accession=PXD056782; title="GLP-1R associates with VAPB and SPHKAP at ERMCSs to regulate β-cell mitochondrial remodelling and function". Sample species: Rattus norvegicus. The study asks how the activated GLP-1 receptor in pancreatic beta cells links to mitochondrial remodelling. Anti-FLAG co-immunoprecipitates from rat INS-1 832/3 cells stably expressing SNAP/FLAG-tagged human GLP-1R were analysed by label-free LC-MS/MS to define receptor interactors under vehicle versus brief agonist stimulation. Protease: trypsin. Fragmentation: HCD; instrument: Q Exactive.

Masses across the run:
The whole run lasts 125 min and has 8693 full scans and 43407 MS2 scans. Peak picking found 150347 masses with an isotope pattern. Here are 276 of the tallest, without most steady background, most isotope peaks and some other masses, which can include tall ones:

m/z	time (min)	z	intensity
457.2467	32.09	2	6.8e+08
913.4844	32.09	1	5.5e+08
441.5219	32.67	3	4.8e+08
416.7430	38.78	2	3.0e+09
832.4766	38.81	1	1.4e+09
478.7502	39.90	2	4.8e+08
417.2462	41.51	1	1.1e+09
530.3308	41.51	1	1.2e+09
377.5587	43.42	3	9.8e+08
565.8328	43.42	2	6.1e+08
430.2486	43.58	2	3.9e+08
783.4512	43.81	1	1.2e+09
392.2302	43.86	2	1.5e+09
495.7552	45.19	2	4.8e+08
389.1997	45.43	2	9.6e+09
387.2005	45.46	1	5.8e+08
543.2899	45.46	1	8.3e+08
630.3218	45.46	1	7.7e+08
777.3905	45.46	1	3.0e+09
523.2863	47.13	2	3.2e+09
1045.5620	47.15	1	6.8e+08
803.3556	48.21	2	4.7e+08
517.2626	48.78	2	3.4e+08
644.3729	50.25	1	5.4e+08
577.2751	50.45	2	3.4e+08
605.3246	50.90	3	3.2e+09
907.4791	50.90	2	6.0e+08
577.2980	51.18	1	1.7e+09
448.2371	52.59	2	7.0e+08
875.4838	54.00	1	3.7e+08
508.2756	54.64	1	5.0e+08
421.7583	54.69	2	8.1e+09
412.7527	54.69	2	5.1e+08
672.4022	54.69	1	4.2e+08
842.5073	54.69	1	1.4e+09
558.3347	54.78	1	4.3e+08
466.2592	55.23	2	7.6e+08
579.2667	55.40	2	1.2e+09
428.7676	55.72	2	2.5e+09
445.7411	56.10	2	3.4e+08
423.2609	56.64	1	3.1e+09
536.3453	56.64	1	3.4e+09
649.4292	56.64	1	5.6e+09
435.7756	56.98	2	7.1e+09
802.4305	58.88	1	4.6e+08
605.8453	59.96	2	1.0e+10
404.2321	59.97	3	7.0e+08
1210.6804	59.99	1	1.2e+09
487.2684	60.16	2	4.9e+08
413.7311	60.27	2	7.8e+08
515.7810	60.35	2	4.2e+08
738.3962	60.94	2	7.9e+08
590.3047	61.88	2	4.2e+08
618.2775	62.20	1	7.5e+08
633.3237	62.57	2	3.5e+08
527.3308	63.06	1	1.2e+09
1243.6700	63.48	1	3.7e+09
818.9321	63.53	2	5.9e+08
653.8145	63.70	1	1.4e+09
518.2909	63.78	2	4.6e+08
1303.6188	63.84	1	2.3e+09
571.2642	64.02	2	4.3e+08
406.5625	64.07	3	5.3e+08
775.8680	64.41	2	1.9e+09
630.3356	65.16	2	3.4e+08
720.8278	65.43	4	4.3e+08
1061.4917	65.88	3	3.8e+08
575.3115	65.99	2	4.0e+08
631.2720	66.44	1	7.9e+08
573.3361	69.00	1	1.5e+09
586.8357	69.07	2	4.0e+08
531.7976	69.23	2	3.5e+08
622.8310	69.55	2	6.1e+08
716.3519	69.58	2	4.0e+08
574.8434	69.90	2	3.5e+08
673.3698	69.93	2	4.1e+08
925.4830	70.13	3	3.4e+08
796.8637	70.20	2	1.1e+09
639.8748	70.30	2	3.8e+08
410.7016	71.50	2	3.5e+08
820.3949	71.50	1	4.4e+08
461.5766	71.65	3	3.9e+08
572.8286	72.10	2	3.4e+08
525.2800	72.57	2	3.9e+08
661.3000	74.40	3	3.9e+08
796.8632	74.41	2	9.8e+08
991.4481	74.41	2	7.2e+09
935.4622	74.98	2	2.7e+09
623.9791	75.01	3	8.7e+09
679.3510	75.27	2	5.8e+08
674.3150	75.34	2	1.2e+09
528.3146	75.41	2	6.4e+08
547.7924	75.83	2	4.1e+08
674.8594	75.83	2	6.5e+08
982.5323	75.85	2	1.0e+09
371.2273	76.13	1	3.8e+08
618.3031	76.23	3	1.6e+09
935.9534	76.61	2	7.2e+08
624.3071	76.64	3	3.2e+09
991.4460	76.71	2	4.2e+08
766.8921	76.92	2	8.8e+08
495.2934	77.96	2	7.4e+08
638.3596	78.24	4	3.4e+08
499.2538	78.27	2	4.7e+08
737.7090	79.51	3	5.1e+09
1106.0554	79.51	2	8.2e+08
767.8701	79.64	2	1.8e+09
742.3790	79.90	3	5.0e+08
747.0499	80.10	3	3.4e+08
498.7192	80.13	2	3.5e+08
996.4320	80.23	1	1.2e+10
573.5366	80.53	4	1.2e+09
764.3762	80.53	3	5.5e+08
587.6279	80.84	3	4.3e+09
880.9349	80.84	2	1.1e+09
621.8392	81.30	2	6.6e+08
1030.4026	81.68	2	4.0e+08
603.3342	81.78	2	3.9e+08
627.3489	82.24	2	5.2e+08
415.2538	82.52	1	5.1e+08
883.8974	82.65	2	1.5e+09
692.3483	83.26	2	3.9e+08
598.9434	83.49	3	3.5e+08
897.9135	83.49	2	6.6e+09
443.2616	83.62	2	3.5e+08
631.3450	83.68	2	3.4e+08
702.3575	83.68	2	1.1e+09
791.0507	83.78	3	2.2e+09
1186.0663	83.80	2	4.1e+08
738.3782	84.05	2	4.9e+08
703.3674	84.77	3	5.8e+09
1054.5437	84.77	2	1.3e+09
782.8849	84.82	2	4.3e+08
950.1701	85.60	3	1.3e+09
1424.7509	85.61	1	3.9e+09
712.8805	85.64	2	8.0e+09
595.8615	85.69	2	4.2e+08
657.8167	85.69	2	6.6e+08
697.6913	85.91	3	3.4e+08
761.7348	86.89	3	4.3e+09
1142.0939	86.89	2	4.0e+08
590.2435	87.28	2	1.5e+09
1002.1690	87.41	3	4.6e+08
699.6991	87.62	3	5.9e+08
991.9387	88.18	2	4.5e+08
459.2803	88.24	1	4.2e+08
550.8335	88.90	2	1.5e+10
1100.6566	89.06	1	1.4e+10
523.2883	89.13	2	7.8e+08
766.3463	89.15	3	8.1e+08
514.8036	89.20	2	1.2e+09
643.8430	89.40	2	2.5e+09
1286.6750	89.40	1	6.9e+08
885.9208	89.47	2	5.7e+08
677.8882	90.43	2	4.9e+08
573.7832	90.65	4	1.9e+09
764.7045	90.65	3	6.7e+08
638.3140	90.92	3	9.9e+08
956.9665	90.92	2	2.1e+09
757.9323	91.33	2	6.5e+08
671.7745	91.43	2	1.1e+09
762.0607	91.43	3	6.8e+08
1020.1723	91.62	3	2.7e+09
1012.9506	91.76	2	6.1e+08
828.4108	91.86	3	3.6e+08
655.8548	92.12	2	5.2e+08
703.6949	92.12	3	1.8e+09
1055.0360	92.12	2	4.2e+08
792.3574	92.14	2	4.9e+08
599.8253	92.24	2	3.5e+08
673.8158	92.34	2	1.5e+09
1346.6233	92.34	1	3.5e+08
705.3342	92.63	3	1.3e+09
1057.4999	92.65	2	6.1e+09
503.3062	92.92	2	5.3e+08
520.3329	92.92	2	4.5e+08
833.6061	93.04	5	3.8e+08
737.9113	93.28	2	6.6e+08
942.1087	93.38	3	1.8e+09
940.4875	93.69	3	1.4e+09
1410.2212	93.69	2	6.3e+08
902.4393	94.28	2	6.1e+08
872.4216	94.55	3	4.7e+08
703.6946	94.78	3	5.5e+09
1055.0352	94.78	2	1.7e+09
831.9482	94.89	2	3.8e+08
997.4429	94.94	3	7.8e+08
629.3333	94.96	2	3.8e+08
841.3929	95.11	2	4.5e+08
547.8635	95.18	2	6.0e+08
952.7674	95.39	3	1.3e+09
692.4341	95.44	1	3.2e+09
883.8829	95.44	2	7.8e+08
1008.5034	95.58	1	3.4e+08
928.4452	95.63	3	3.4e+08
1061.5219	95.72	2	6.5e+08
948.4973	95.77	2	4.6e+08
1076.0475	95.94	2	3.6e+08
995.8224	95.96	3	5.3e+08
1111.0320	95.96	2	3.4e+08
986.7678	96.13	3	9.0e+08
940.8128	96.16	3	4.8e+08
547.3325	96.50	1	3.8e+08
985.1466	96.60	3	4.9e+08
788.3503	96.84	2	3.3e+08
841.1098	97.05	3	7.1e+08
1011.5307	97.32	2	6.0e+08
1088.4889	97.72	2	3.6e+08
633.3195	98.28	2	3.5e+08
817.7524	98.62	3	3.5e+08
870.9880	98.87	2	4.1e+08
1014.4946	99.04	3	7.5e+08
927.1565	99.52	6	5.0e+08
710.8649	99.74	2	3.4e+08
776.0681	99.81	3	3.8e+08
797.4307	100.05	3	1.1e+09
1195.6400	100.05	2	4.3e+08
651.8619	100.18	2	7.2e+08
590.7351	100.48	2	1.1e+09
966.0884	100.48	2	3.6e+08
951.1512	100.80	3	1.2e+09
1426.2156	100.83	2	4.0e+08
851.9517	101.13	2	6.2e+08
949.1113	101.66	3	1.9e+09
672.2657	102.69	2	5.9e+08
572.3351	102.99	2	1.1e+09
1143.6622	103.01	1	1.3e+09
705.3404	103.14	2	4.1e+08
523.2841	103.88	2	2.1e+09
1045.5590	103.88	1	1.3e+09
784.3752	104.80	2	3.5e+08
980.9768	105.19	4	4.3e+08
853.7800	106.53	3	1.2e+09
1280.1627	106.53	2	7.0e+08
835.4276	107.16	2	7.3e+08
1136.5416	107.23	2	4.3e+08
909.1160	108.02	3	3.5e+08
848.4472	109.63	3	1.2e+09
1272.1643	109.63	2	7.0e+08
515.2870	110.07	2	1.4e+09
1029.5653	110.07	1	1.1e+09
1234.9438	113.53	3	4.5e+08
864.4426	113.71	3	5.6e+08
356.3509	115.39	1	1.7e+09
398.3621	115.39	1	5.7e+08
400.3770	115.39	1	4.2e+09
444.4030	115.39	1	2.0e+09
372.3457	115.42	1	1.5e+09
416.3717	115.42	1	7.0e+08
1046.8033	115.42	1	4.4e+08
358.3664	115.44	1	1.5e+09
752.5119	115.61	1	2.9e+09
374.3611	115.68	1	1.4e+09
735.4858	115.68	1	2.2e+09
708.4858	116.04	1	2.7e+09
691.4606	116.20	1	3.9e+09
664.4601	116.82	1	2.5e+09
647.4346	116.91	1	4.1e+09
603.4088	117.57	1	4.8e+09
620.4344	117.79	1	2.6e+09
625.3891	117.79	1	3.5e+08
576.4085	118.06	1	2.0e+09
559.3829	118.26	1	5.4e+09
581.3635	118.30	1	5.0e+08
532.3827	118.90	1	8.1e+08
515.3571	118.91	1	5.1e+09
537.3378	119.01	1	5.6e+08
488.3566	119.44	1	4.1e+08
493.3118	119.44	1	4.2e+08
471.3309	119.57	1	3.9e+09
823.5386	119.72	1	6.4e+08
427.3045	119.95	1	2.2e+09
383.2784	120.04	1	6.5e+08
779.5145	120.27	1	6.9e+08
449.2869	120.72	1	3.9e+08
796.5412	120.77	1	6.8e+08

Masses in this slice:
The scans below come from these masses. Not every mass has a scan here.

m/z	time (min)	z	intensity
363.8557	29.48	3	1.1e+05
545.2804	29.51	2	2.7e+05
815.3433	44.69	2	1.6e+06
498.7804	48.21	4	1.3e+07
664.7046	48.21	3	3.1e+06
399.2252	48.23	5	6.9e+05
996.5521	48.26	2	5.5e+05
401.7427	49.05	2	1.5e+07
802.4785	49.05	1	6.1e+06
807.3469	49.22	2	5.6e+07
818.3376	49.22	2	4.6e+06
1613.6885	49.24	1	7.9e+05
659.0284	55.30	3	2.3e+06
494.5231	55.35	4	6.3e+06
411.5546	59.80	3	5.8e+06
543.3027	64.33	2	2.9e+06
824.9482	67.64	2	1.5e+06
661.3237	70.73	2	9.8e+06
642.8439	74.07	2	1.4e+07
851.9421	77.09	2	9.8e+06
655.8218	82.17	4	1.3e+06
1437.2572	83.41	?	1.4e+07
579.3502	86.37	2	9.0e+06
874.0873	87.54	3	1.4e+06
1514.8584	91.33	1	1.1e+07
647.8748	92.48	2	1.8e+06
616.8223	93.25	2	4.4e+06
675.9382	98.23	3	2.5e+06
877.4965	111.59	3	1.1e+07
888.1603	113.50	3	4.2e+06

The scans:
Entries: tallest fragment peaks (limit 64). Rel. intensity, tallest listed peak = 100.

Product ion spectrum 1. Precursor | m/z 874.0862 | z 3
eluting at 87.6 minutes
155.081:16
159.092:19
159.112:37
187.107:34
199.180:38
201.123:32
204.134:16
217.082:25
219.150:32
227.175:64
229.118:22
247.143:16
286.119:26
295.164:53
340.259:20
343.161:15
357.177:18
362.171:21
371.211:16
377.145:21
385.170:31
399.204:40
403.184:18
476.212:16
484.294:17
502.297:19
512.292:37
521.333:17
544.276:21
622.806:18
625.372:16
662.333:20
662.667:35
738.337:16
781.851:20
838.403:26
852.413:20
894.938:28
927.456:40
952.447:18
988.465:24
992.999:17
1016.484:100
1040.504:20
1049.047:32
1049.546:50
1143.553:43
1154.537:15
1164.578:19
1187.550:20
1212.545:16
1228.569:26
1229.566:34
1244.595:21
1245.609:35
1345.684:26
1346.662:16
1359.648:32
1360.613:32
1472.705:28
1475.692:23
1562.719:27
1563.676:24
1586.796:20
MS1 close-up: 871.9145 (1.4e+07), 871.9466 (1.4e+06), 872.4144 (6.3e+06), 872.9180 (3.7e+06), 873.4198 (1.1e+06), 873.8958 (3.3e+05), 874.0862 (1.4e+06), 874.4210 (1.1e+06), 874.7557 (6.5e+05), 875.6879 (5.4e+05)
Rank 1: VFN(deam)NIGADLLSGGESENREDGLQGK [90%]; or VFNN(deam)IGADLLSGGESENREDGLQGK [10%]
These differ only in where the modification sits.
Fragment annotation for the leading candidate: y2-NH3 = 187.107; y2 = 204.134; a2 = 219.150; b2 = 247.143; internal N(deam)NI = 343.161; internal IGAD = 357.177; b3 = 362.171; internal FN(deam)N = 377.145; b4 = 476.212; y5 = 502.297; y14++ = 738.337; y15++ = 781.851; y16++ = 838.403; y17++ = 894.938; b9-H2O = 927.456; y18++ = 952.447; y20++ = 1016.484; y23++ = 1187.550; b24-H2O++ = 1228.569; b15 = 1475.692; y15 = 1562.719

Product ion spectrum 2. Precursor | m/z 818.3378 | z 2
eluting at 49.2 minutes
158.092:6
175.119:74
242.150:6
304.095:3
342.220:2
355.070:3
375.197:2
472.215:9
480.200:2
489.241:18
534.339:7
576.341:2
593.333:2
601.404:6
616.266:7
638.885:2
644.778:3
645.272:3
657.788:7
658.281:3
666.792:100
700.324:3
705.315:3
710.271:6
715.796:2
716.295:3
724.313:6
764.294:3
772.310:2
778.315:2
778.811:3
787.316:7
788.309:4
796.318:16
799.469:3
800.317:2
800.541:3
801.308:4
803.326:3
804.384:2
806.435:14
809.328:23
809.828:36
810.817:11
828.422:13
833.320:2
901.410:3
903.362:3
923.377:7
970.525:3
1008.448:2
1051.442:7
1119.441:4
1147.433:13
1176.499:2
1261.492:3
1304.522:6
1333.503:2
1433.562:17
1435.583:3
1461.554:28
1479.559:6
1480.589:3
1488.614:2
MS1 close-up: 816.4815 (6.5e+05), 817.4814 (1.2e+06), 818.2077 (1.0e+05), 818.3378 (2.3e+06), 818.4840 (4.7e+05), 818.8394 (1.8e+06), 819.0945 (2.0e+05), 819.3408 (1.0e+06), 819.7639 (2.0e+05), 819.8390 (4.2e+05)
Rank 1: unknown

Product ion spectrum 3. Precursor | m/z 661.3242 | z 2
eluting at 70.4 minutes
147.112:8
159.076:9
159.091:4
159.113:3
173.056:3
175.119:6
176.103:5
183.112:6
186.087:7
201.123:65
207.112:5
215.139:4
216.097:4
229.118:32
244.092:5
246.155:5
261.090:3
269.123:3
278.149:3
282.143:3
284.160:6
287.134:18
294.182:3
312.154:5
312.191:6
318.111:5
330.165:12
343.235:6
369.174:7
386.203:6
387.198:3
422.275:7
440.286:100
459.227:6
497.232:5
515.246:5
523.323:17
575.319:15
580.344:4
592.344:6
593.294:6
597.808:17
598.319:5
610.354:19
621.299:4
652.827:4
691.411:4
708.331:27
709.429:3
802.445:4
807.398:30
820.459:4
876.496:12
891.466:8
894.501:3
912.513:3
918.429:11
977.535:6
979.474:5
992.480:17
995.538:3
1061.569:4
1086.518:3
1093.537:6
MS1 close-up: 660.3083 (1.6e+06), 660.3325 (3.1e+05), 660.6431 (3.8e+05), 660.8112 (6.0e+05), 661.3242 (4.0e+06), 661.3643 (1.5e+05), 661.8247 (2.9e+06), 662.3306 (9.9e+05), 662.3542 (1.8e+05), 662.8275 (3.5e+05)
Rank 1: DLTGQVST(ph)PPVK [98%]
Fragment annotation: y1 = 147.112; internal TG = 159.076; internal GQ = 186.087; a2 = 201.123; internal LT = 215.139; b2 = 229.118; internal TGQ-H2O = 269.123; internal TGQ = 287.134; internal PPV = 294.182; b3-H2O = 312.154; b3 = 330.165; y3 = 343.235; b4-H2O = 369.174; internal TGQV = 386.203; y4-H2O = 422.275; y4 = 440.286; y8-H2O++ = 459.227; b5-H2O = 497.232; b5 = 515.246; y5-H3PO4 = 523.323; y6-H3PO4 = 610.354; y5 = 621.299; y6 = 708.331; y7-H3PO4 = 709.429; y7 = 807.398; y9-H3PO4 = 894.501; y8-NH3 = 918.429; y9 = 992.480

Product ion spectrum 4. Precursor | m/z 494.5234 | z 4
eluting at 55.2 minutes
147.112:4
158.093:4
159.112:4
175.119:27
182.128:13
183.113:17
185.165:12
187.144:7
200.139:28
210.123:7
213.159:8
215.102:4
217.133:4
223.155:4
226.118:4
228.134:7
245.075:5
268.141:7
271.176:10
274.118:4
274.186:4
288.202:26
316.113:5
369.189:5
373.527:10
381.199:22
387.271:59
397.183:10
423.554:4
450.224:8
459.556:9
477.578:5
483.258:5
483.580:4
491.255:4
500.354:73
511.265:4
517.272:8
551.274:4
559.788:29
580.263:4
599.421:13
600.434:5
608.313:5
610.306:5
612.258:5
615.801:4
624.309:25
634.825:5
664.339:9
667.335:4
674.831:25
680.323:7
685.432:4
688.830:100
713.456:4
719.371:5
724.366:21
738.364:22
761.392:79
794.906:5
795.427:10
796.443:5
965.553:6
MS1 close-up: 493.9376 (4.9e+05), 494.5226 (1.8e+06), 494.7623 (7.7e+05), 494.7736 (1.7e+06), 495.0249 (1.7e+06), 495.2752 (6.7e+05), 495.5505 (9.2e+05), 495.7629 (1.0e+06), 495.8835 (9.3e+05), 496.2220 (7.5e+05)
Rank 1: (pyro)-QREPQKRPDEEVLVLR [99%]
Fragment annotation: y1-NH3 = 158.093; y1 = 175.119; internal VL-CO = 185.165; internal VL = 213.159; internal PQ = 226.118; internal DE = 245.075; b2 = 268.141; y2-NH3 = 271.176; y2 = 288.202; a3 = 369.189; b9+++ = 373.527; y3 = 387.271; b3 = 397.183; b11+++ = 459.556; internal EPQK = 483.258; y4 = 500.354; internal REPQ = 511.265; b9-NH3++ = 551.274; b9++ = 559.788; y5 = 599.421; b10-NH3++ = 615.801; b10++ = 624.309; b11-NH3++ = 680.323; b11++ = 688.830; b12++ = 738.364; b13++ = 794.906

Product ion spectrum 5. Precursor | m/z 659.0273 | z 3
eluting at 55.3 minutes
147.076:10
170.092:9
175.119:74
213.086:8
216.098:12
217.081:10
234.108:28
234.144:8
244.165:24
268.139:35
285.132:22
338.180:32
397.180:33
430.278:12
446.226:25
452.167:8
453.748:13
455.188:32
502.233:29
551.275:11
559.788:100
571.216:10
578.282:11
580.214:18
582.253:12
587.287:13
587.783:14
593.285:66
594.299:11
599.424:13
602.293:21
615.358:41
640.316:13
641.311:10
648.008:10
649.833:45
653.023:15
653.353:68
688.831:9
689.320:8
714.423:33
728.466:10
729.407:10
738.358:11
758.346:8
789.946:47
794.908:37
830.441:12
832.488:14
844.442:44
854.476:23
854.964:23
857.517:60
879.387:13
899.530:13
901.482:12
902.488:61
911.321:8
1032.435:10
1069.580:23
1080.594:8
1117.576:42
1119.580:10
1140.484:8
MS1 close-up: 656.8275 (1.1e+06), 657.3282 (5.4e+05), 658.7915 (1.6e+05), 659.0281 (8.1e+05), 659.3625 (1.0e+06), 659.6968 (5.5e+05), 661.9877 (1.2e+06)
Same neutral mass as scan 4, in a different charge state and at about the same time. Recurring here: that scan's b2, b3, b9++, b11++, b12++, b13++, y1 and y5.
Rank 1: (pyro)-QREPQKRPDEEVLVLR [99%]
Fragment annotation: y1 = 175.119; internal PD = 213.086; b2 = 268.139; b3 = 397.180; b7++ = 453.748; b9-NH3++ = 551.275; b9++ = 559.788; y5 = 599.424; p-H2O+++ = 653.023; p-NH3+++ = 653.353; b11++ = 688.831; y6 = 728.466; b12++ = 738.358; y13++ = 789.946; b13++ = 794.908; b14++ = 844.442; y14++ = 854.476; y7 = 857.517; y9 = 1069.580

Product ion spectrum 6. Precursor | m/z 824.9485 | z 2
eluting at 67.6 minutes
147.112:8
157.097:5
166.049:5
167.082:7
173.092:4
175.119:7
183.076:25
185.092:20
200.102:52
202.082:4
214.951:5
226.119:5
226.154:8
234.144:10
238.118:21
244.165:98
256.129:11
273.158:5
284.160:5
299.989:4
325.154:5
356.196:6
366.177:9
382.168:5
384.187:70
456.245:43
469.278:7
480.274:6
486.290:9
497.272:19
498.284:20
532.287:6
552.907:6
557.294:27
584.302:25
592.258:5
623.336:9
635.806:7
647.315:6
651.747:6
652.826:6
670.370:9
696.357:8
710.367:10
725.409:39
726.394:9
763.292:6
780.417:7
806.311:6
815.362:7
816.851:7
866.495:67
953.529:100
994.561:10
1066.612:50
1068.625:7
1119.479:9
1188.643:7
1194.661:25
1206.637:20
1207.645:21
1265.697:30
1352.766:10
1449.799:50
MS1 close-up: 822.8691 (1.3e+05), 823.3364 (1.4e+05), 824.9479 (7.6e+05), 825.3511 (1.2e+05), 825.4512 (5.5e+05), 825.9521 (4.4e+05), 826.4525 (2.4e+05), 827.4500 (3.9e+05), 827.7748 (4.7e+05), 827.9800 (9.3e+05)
Rank 1: AQPSAQISPVLTPDPK [99%]
Fragment annotation: y1 = 147.112; internal PS-CO = 157.097; internal PS-H2O = 167.082; b2-NH3 = 183.076; internal PS = 185.092; b2 = 200.102; internal QP = 226.119; y2-H2O = 226.154; internal PSA-H2O = 238.118; y2 = 244.165; internal PSA = 256.129; internal SPV = 284.160; b4-H2O = 366.177; b4 = 384.187; y4 = 456.245; internal PSAQI = 497.272; y5 = 557.294; internal PSAQIS = 584.302; internal PVLTPD = 623.336; y6 = 670.370; b7 = 696.357; y14++ = 725.409; y15-H2O++ = 780.417; y8 = 866.495; y9 = 953.529; y10 = 1066.612; y11 = 1194.661; y12 = 1265.697; y13 = 1352.766; y14 = 1449.799

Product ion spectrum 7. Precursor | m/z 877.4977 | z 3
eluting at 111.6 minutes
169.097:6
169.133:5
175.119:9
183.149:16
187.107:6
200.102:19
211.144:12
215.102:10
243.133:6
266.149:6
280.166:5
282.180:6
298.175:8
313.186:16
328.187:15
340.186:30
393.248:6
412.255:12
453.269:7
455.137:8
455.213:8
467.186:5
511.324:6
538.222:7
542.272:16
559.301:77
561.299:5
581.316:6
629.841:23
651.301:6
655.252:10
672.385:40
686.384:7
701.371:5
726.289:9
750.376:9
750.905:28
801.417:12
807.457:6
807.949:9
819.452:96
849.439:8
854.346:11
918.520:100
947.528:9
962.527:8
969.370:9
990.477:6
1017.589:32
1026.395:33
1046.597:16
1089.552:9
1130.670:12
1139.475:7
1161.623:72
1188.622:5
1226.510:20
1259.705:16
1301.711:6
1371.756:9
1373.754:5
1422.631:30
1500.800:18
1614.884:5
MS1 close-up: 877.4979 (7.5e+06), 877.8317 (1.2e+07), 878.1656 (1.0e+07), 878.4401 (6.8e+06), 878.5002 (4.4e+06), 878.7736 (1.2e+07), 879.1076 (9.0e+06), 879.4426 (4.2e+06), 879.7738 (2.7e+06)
Rank 1: AQLVVIAHDVDPIELVVFLPALCR [99%]
Fragment annotation: internal PA = 169.097; y1 = 175.119; internal PI-CO = 183.149; internal DV-CO = 187.107; b2 = 200.102; internal PI = 211.144; internal DV = 215.102; internal IE = 243.133; internal LPA = 282.180; b3 = 313.186; internal PIE = 340.186; b4 = 412.255; internal PIEL = 453.269; internal DPIE = 455.213; internal HDVD = 467.186; b5 = 511.324; y5-NH3 = 542.272; y5 = 559.301; b11++ = 581.316; b12++ = 629.841; y6 = 672.385; b13++ = 686.384; b14++ = 750.905; y7 = 819.452; y8 = 918.520; b9 = 947.528; y9 = 1017.589; b10 = 1046.597; y10 = 1130.670; b11 = 1161.623; y11 = 1259.705; b13 = 1371.756; b14 = 1500.800

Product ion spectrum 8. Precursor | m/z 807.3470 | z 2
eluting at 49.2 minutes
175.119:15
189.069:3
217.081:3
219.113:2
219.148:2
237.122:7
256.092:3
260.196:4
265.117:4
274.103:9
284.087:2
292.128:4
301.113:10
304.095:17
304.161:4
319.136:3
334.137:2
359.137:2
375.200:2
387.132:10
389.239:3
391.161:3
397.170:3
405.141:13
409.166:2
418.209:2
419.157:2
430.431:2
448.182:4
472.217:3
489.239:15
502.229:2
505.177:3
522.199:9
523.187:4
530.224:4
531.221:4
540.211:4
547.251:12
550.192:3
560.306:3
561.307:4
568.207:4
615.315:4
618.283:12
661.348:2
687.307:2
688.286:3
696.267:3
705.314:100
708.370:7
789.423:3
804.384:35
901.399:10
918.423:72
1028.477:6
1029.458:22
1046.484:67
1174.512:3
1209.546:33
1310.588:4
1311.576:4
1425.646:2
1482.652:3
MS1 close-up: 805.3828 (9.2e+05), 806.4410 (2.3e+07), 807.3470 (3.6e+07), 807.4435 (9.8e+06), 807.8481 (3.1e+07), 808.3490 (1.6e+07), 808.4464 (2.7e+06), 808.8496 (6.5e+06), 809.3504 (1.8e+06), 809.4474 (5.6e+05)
Rank 1: MGDTYQNVSENAER [99%]
Fragment annotation: y1 = 175.119; b2 = 189.069; internal DT = 217.081; internal TY-CO = 237.122; internal GDT-H2O = 256.092; internal TY = 265.117; internal GDT = 274.103; internal YQ = 292.128; b3 = 304.095; y2 = 304.161; y3 = 375.200; b4-H2O = 387.132; b4 = 405.141; y4-NH3 = 472.217; y4 = 489.239; a5 = 540.211; b5-H2O = 550.192; b5 = 568.207; y5 = 618.283; y6-H2O = 687.307; y6-NH3 = 688.286; b6 = 696.267; y6 = 705.314; y7 = 804.384; y8-NH3 = 901.399; y8 = 918.423; y9-H2O = 1028.477; y9-NH3 = 1029.458; y9 = 1046.484; y10 = 1209.546; y11 = 1310.588; y13 = 1482.652

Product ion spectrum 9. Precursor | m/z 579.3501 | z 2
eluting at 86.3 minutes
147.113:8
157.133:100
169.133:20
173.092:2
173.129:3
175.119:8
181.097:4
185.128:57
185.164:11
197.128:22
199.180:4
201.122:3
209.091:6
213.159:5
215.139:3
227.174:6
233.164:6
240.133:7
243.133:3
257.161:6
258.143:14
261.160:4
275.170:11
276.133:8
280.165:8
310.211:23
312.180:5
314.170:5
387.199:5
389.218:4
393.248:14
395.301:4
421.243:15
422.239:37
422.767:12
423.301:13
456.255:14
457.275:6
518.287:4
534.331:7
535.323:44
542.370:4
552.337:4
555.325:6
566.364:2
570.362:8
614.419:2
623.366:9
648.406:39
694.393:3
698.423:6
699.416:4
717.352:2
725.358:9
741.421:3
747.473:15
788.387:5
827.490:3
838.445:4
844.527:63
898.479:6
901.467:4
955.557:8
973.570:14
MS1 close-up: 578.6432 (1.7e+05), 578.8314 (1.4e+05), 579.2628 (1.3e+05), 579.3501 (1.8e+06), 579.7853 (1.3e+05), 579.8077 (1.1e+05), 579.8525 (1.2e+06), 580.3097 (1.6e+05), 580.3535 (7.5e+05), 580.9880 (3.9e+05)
Rank 1: AIEPVILFQK [99%]
Fragment annotation: y1 = 147.113; a2 = 157.133; internal PV-CO = 169.133; b2 = 185.128; internal VI-CO = 185.164; internal PV = 197.128; internal IL-CO = 199.180; internal VI = 213.159; internal IE-CO = 215.139; internal IL = 227.174; internal LF-CO = 233.164; internal IE = 243.133; y2-H2O = 257.161; y2-NH3 = 258.143; internal LF = 261.160; y2 = 275.170; internal FQ = 276.133; internal PVI = 310.211; b3 = 314.170; internal LFQ = 389.218; y3 = 422.239; y7++ = 422.767; y4 = 535.323; internal PVILF = 570.362; y5 = 648.406; internal PVILFQ = 698.423; y6 = 747.473; y7 = 844.527; y8-H2O = 955.557; y8 = 973.570

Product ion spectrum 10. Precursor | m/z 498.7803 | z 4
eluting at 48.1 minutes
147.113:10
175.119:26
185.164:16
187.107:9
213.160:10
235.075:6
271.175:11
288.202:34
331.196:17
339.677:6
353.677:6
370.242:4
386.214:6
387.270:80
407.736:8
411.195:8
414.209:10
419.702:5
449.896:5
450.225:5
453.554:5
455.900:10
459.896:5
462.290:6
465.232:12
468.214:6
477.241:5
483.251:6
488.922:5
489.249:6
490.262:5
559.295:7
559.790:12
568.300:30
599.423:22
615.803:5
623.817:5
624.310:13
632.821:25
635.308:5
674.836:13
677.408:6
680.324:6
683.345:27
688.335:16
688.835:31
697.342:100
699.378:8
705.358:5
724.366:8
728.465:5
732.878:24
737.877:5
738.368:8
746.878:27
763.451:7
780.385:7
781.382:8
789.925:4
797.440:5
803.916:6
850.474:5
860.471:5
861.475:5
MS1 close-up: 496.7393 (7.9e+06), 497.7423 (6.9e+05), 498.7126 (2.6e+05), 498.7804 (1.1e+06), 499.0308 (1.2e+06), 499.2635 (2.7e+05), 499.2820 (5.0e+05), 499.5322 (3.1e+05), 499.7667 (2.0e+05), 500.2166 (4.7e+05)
Against scan 4, the neutral mass is about 17.03 Da heavier. Recurring here: scan 4's y1, y2, y3 and y5. Moved by the same mass, divided by the ion's charge: scan 4's b3 to 414.209, b9++ to 568.300, b10++ to 632.821, b11++ to 697.342, b11+++ to 465.232.
Rank 1: QREPQKRPDEEVLVLR [99%]
Fragment annotation: y1 = 175.119; internal VL-CO = 185.164; internal VL = 213.160; y2-NH3 = 271.175; y2 = 288.202; y3-NH3 = 370.242; a3 = 386.214; y3 = 387.270; b3 = 414.209; b11+++ = 465.232; b9-H2O++ = 559.295; b9-NH3++ = 559.790; b9++ = 568.300; y5 = 599.423; b10-H2O++ = 623.817; b10-NH3++ = 624.310; b10++ = 632.821; b11-H2O++ = 688.335; b11-NH3++ = 688.835; b11++ = 697.342; y6 = 728.465; b12-H2O++ = 737.877; b12-NH3++ = 738.368; b12++ = 746.878

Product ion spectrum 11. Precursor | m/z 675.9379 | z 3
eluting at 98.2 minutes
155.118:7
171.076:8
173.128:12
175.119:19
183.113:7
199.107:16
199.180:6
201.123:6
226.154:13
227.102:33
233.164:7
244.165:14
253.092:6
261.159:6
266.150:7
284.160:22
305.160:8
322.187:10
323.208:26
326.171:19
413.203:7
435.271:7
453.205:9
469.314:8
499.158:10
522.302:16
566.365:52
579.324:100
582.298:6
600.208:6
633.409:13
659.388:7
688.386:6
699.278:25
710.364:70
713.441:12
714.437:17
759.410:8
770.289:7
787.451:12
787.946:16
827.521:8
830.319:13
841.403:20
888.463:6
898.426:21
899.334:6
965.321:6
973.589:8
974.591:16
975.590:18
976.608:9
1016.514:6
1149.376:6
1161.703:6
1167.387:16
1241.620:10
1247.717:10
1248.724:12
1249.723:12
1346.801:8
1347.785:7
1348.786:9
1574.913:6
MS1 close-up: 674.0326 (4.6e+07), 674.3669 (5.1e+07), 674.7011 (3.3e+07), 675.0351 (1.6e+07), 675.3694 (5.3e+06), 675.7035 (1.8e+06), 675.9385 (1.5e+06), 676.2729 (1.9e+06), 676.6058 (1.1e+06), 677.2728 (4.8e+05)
Rank 1: VTHDM(ox)DM(ox)CYGMMGSLFR [99%]
Fragment annotation: a2 = 173.128; y1 = 175.119; b2-H2O = 183.113; b2 = 201.123; y2-NH3 = 305.160; y2 = 322.187; y3 = 435.271; b4 = 453.205; y4 = 522.302; y5 = 579.324; y6 = 710.364; y7 = 841.403; y8 = 898.426; b8 = 965.321; b10-H2O = 1167.387

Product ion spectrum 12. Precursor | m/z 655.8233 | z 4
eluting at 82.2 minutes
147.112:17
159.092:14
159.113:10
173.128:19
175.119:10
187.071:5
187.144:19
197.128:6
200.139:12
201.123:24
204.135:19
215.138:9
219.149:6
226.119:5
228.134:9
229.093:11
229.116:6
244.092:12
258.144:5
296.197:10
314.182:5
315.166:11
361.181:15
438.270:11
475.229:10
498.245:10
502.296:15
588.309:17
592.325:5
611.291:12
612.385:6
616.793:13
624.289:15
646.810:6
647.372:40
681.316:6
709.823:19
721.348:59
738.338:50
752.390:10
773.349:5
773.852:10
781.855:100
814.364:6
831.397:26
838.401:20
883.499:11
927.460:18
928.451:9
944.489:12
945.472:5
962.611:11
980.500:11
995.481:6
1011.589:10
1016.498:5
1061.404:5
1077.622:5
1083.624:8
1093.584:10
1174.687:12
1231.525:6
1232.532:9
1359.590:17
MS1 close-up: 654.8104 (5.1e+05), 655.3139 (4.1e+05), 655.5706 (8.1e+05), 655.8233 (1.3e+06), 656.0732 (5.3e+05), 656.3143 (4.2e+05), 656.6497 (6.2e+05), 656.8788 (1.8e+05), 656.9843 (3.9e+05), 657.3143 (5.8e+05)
Rank 1: VFNNIGADLLSGGESENREDGLQGK via the M+1 peak [99%]
Fragment annotation: y1 = 147.112; internal LS-CO = 173.128; internal AD = 187.071; internal NI-CO = 200.139; internal LS = 201.123; y2 = 204.135; a2 = 219.149; internal NI = 228.134; internal NN = 229.093; internal DL = 229.116; internal EN = 244.092; internal LSG = 258.144; y3-H2O = 314.182; y3-NH3 = 315.166; b3 = 361.181; b4 = 475.229; y5 = 502.296; b5 = 588.309; y11++ = 616.793; y12++ = 681.316; y13++ = 709.823; y14++ = 738.338; y15-NH3++ = 773.349; y15-NH3++ isotope = 773.852; y15++ = 781.855; b8-NH3 = 814.364; b8 = 831.397; y16++ = 838.401; b9-NH3 = 927.460; b18-H2O++ = 928.451; b9 = 944.489; y9 = 1016.498

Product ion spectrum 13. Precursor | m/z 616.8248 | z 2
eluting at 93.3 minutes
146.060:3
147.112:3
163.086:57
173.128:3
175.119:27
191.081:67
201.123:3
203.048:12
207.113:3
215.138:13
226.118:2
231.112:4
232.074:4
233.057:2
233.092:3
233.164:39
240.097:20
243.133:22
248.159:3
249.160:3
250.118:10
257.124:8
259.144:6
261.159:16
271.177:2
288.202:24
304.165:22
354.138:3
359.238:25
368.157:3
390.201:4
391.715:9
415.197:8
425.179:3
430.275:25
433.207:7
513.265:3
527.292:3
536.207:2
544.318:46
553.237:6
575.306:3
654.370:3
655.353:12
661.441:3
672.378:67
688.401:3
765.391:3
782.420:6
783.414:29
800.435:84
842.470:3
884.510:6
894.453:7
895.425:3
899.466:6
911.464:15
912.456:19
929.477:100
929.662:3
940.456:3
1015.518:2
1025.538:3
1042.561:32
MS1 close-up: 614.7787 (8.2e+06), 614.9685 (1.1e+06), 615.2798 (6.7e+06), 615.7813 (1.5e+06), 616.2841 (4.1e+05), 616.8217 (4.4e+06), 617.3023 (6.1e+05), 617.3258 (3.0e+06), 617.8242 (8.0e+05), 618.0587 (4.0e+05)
Rank 1: (carb)-FLEQQNAALR [85%]
Fragment annotation: a1 = 163.086; y1 = 175.119; b1 = 191.081; internal LE-CO = 215.138; internal LE = 243.133; internal QQ = 257.124; y2-NH3 = 271.177; y2 = 288.202; b2 = 304.165; y3 = 359.238; b3-H2O = 415.197; y4 = 430.275; b3 = 433.207; y5-NH3 = 527.292; y5 = 544.318; y6-NH3 = 655.353; y6 = 672.378; y7-NH3 = 783.414; y7 = 800.435; y8-H2O = 911.464; y8-NH3 = 912.456; y8 = 929.477; y9-NH3 = 1025.538; y9 = 1042.561

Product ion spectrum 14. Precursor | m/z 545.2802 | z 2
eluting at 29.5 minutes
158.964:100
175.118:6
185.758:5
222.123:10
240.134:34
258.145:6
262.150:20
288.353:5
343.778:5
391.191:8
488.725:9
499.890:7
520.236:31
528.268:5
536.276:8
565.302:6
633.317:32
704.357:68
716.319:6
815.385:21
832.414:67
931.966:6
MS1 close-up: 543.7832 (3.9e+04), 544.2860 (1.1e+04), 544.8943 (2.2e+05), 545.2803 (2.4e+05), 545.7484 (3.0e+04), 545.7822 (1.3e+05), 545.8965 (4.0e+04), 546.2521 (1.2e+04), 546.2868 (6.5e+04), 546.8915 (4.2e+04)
Rank 1: EKQAIEESR [99%]
Fragment annotation: y1 = 175.118; b2-H2O = 240.134; b2 = 258.145; y2 = 262.150; y3 = 391.191; y4 = 520.236; p-H2O++ = 536.276; y5 = 633.317; y6 = 704.357; y7-NH3 = 815.385; y7 = 832.414

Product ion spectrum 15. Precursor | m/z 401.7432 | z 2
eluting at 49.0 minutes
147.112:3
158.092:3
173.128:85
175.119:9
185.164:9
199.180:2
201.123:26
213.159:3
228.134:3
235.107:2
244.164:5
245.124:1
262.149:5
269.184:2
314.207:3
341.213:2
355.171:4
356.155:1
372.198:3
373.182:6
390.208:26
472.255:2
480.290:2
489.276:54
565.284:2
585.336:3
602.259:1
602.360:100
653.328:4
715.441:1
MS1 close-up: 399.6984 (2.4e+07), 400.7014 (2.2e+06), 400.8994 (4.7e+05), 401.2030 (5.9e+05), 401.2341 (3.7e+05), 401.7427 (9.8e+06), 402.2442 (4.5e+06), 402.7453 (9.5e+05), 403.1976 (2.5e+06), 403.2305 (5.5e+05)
Rank 1: SLLVQSR [99%]
Fragment annotation: y1-NH3 = 158.092; a2 = 173.128; y1 = 175.119; internal LV-CO = 185.164; b2 = 201.123; internal LV = 213.159; internal VQ = 228.134; y2-NH3 = 245.124; y2 = 262.149; b3 = 314.207; y3-H2O = 372.198; y3-NH3 = 373.182; y3 = 390.208; y4-NH3 = 472.255; y4 = 489.276; y5-NH3 = 585.336; y5 = 602.360; y6 = 715.441

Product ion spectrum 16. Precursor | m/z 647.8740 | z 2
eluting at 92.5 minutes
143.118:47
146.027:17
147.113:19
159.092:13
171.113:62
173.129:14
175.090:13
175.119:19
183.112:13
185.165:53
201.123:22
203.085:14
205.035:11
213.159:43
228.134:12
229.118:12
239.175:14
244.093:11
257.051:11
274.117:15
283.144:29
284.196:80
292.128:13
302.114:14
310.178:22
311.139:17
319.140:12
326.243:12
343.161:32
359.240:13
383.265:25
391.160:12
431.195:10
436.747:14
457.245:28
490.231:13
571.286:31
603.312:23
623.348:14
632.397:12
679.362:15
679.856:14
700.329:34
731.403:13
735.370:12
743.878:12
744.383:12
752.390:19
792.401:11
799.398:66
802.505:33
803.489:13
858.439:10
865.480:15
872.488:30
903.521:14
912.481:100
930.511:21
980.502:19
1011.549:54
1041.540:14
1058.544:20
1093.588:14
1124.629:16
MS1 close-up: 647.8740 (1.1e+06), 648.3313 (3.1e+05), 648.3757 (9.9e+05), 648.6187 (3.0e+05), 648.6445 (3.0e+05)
Rank 1: ALVVLVENFYK [70%]; or AVLVLVENFYK [30%]
These differ by one swap of neighbours.
Fragment annotation for the leading candidate: y1 = 147.113; b3 = 284.196; y2 = 310.178; internal VEN = 343.161; b4 = 383.265; internal ENF = 391.160; y3 = 457.245; internal VENF = 490.231; y4 = 571.286; y5 = 700.329; y6 = 799.398; y7 = 912.481; y8 = 1011.549; y9-NH3 = 1093.588

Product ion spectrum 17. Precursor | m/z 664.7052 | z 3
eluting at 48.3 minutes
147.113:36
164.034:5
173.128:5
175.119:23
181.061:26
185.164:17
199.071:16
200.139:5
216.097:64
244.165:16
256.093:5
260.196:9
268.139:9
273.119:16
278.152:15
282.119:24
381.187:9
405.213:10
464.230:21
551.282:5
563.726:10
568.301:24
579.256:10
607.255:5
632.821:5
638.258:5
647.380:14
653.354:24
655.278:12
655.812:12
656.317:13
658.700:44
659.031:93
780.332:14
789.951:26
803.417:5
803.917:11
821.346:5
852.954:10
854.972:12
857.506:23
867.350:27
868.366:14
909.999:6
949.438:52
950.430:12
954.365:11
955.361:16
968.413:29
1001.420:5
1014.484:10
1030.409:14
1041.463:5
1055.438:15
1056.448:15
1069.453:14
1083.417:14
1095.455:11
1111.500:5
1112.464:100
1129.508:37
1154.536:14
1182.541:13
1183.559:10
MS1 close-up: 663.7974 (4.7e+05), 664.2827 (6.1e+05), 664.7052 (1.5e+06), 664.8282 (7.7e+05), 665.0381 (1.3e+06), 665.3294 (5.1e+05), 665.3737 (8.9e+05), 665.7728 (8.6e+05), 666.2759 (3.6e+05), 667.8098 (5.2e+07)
The same neutral mass as scan 10, at another charge and at about the same time. The peaks in common include scan 10's b9++, b10++ and y1.
Rank 1: QREPQKRPDEEVLVLR [90%]
Fragment annotation: y1 = 175.119; b2-NH3 = 268.139; b9++ = 568.301; b10++ = 632.821; p-H2O+++ = 658.700; p-NH3+++ = 659.031; y13++ = 789.951; b13++ = 803.417; b14++ = 852.954; y7 = 857.506
Probable co-eluting peptide: SQGSTSNSDWMK [z=2] - y1 = 147.113; b2 = 216.097; b3 = 273.119; y2 = 278.152; y3 = 464.230; y4 = 579.256; y6 = 780.332; y8 = 968.413; y9 = 1055.438; y10 = 1112.464

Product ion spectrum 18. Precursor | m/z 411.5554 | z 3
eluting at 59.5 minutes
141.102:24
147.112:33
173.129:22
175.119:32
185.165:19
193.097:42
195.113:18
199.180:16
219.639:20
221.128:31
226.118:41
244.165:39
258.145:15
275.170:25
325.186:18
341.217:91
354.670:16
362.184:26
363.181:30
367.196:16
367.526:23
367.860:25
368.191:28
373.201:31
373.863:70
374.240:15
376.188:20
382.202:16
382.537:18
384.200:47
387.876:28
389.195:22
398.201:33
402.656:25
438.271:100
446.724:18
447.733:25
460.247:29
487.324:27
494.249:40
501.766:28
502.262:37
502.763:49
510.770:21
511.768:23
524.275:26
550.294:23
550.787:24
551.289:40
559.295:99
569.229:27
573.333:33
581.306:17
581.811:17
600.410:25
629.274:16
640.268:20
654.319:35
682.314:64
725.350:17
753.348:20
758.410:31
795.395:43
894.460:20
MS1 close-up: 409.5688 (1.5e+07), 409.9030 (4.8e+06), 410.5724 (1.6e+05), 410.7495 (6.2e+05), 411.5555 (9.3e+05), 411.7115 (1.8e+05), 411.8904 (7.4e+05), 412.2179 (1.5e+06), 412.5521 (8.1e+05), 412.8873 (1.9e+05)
Rank 1: GIVAPSVEAFDK [65%]
Fragment annotation: y1 = 147.112; b4 = 341.217; y7-H2O++ = 389.195; y7++ = 398.201; b5 = 438.271; y8++ = 446.724; y7 = 795.395

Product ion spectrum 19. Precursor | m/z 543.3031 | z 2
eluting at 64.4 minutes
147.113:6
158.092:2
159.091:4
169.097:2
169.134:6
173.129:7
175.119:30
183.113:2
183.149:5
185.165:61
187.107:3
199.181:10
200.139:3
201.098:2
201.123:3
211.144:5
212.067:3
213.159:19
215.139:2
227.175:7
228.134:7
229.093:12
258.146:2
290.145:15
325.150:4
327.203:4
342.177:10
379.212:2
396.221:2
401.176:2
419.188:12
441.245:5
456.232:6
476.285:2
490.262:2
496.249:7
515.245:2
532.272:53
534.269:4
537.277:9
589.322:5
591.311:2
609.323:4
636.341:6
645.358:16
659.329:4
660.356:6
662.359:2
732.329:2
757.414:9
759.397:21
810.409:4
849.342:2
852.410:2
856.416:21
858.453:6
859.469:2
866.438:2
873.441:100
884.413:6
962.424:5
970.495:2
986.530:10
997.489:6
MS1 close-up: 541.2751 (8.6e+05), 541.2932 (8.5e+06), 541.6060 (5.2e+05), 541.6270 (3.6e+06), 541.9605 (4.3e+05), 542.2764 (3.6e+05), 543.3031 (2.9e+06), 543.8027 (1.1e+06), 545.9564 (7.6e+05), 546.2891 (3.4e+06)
Rank 1: VINNILEDR [99%]
Fragment annotation: y1-NH3 = 158.092; y1 = 175.119; a2 = 185.165; internal IL-CO = 199.181; internal IN-CO = 200.139; internal NN-CO = 201.098; b2 = 213.159; internal IL = 227.175; internal IN = 228.134; internal NN = 229.093; y2 = 290.145; b3 = 327.203; internal INN = 342.177; y3-H2O = 401.176; y3 = 419.188; b4 = 441.245; y4-NH3 = 515.245; y4 = 532.272; y5 = 645.358; y6 = 759.397; y7-NH3 = 856.416; y7 = 873.441; y8 = 986.530

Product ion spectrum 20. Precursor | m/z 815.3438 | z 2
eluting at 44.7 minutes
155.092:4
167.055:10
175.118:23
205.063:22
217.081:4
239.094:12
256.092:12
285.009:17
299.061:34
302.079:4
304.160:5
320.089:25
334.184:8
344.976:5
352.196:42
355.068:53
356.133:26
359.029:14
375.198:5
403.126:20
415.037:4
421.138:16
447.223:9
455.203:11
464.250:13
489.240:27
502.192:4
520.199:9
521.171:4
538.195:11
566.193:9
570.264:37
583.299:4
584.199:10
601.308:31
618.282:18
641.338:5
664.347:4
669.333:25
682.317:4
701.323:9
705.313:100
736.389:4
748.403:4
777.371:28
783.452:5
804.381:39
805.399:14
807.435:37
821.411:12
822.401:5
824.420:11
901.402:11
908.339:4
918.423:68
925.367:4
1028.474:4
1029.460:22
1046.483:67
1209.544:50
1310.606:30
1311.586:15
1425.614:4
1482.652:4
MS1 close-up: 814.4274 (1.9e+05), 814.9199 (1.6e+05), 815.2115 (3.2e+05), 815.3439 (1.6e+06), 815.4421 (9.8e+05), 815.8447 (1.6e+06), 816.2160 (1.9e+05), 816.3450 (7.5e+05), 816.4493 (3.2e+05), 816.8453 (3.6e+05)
Compared with scan 8, this peptide measures about 15.99 Da heavier. Recurring here: that scan's y4, y5, y6, y7, y8, y9, y10 and y13. Shifted by that mass: scan 8's b2 to 205.063, b3 to 320.089, b4 to 421.138, b5 to 584.199.
Rank 1: M(ox)GDTYQNVSENAER [99%]
Fragment annotation: y1 = 175.118; b2 = 205.063; internal DT = 217.081; b3-CH4SO = 256.092; b3-H2O = 302.079; y2 = 304.160; b3 = 320.089; y3 = 375.198; b4-H2O = 403.126; b4 = 421.138; y4 = 489.240; b5-CH4SO = 520.199; b5-H2O = 566.193; b5 = 584.199; y5 = 618.282; y6 = 705.313; y7 = 804.381; y8-NH3 = 901.402; b8-NH3 = 908.339; y8 = 918.423; b8 = 925.367; y9-H2O = 1028.474; y9-NH3 = 1029.460; y9 = 1046.483; y10 = 1209.544; y12 = 1425.614; y13 = 1482.652

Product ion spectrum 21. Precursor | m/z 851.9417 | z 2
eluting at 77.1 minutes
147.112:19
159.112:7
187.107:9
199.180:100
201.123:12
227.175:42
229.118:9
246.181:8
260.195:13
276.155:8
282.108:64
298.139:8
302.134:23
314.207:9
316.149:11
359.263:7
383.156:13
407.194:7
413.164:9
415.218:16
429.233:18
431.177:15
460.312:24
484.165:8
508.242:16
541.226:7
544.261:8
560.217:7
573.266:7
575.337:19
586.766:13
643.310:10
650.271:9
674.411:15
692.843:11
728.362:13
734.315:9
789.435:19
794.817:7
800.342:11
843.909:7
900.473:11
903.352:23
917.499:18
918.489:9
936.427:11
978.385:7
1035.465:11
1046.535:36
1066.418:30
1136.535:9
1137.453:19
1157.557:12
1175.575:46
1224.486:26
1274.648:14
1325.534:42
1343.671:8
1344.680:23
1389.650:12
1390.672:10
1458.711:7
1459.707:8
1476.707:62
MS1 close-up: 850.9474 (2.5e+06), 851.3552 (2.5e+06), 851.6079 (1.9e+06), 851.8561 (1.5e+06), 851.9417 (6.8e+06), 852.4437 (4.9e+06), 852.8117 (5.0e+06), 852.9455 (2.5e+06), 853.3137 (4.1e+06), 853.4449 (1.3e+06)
Rank 1: IISDVEEQDVDTVIK [99%]
Fragment annotation: y1 = 147.112; a2 = 199.180; internal IS = 201.123; b2 = 227.175; internal VE = 229.118; y2 = 260.195; internal ISD-H2O = 298.139; internal SDV = 302.134; b3 = 314.207; internal ISD = 316.149; y3 = 359.263; internal ISDV = 415.218; b4 = 429.233; internal SDVE = 431.177; y4 = 460.312; y5 = 575.337; y6 = 674.411; y7 = 789.435; y8-NH3 = 900.473; y8 = 917.499; y9 = 1046.535; y10-H2O = 1157.557; y10 = 1175.575; y11 = 1274.648; y12 = 1389.650; y13-H2O = 1458.711; y13-H2O isotope = 1459.707; y13 = 1476.707

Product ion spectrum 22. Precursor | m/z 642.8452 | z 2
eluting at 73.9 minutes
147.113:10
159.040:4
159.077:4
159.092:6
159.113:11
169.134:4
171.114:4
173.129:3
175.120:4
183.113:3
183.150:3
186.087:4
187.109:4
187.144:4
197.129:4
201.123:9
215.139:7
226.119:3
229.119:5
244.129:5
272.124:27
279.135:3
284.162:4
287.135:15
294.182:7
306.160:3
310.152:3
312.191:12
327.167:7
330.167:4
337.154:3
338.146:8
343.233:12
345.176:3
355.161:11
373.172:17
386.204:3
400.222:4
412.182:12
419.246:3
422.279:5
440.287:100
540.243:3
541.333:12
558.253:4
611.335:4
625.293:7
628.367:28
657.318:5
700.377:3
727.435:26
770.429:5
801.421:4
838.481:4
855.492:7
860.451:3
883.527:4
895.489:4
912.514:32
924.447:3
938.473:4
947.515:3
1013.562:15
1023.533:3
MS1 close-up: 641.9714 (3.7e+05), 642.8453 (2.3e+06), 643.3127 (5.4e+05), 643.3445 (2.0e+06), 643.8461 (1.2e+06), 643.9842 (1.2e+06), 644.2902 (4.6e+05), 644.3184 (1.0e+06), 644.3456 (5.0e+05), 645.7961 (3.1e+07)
Relative to scan 3, this peptide measures about 36.96 Da lighter. Shared peaks include scan 3's y1, y3 and y4.
Rank 1: (carb)-DLTGQVSTPPVK [85%]
Fragment annotation: y1 = 147.113; b1 = 159.040; internal TG = 159.077; internal VS-CO = 159.113; internal PV-CO = 169.134; internal GQ = 186.087; internal VS = 187.109; internal LT-CO = 187.144; internal PV = 197.129; internal LT = 215.139; a2 = 244.129; b2 = 272.124; internal TGQ = 287.135; internal PPV = 294.182; y3 = 343.233; a3 = 345.176; b3-H2O = 355.161; b3 = 373.172; internal TGQV = 386.204; internal LTGQ = 400.222; b4-H2O = 412.182; y8-H2O++ = 419.246; y4-H2O = 422.279; y4 = 440.287; b5-H2O = 540.243; y5 = 541.333; b5 = 558.253; y6-NH3 = 611.335; y6 = 628.367; b6 = 657.318; y7 = 727.435; y8 = 855.492; y9-NH3 = 895.489; y9 = 912.514; b9-H2O = 924.447; y10 = 1013.562

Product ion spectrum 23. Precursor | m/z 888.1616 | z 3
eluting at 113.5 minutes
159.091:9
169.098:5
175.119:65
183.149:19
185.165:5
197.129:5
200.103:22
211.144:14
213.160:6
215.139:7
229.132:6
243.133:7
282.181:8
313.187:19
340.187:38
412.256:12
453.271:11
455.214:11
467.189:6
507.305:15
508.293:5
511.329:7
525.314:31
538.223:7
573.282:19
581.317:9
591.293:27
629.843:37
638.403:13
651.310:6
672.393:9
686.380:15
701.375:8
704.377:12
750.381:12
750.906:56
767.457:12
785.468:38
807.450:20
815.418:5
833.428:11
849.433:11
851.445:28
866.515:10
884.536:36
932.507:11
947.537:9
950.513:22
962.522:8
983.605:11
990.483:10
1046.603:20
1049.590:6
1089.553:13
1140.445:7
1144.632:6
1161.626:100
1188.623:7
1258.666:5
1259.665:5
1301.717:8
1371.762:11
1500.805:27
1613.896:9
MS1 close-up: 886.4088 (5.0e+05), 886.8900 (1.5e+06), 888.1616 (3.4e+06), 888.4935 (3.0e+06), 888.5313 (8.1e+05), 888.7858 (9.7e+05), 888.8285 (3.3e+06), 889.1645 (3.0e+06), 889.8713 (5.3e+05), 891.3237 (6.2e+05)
Compared with scan 7, the neutral mass is about 31.99 Da heavier. The peaks in common include that scan's b11, b11++, b12++, b13, b13++, b14, b14++ and y1. Shifted by that mass: that scan's y5 to 591.293, y6 to 704.377, y7 to 851.445, y8 to 950.513, y9 to 1049.590.
Rank 1: AQLVVIAHDVDPIELVVFLPALC(diox)R [85%]
Fragment annotation: internal PA = 169.098; y1 = 175.119; internal PI-CO = 183.149; internal LV-CO = 185.165; b2 = 200.103; internal PI = 211.144; internal LV = 213.160; internal IE-CO = 215.139; internal IE = 243.133; internal LPA = 282.181; b3 = 313.187; internal PIE = 340.187; b4 = 412.256; internal PIEL = 453.271; internal DPIE = 455.214; internal HDVD = 467.189; b5 = 511.329; b11++ = 581.317; y5 = 591.293; b12++ = 629.843; b13++ = 686.380; y6 = 704.377; b14++ = 750.906; b15++ = 807.450; y7 = 851.445; b9 = 947.537; y8 = 950.513; b10 = 1046.603; y9 = 1049.590; b11 = 1161.626; b13 = 1371.762; b14 = 1500.805; b15 = 1613.896

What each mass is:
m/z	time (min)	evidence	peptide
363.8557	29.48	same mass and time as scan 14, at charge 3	EKQAIEESR
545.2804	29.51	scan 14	EKQAIEESR
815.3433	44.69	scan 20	M(ox)GDTYQNVSENAER
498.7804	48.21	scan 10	QREPQKRPDEEVLVLR
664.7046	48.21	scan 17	QREPQKRPDEEVLVLR
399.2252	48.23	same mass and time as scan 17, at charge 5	QREPQKRPDEEVLVLR
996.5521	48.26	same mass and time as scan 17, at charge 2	QREPQKRPDEEVLVLR
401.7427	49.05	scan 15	SLLVQSR
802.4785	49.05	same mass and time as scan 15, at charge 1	SLLVQSR
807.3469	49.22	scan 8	MGDTYQNVSENAER
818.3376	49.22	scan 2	no label
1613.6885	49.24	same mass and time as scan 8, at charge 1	MGDTYQNVSENAER
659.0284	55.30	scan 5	(pyro)-QREPQKRPDEEVLVLR
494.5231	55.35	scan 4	(pyro)-QREPQKRPDEEVLVLR
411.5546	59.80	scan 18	GIVAPSVEAFDK (uncertain)
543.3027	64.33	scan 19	VINNILEDR
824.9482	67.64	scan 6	AQPSAQISPVLTPDPK
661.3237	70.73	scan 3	DLTGQVST(ph)PPVK
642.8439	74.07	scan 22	(carb)-DLTGQVSTPPVK
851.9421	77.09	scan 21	IISDVEEQDVDTVIK
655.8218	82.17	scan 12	VFNNIGADLLSGGESENREDGLQGK via the M+1 peak
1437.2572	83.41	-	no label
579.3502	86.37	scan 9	AIEPVILFQK
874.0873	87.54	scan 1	VFN(deam)NIGADLLSGGESENREDGLQGK (site uncertain)
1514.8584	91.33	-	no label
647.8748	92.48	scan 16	ALVVLVENFYK (uncertain)
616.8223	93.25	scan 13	(carb)-FLEQQNAALR
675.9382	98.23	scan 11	VTHDM(ox)DM(ox)CYGMMGSLFR
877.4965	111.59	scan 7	AQLVVIAHDVDPIELVVFLPALCR
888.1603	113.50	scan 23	AQLVVIAHDVDPIELVVFLPALC(diox)R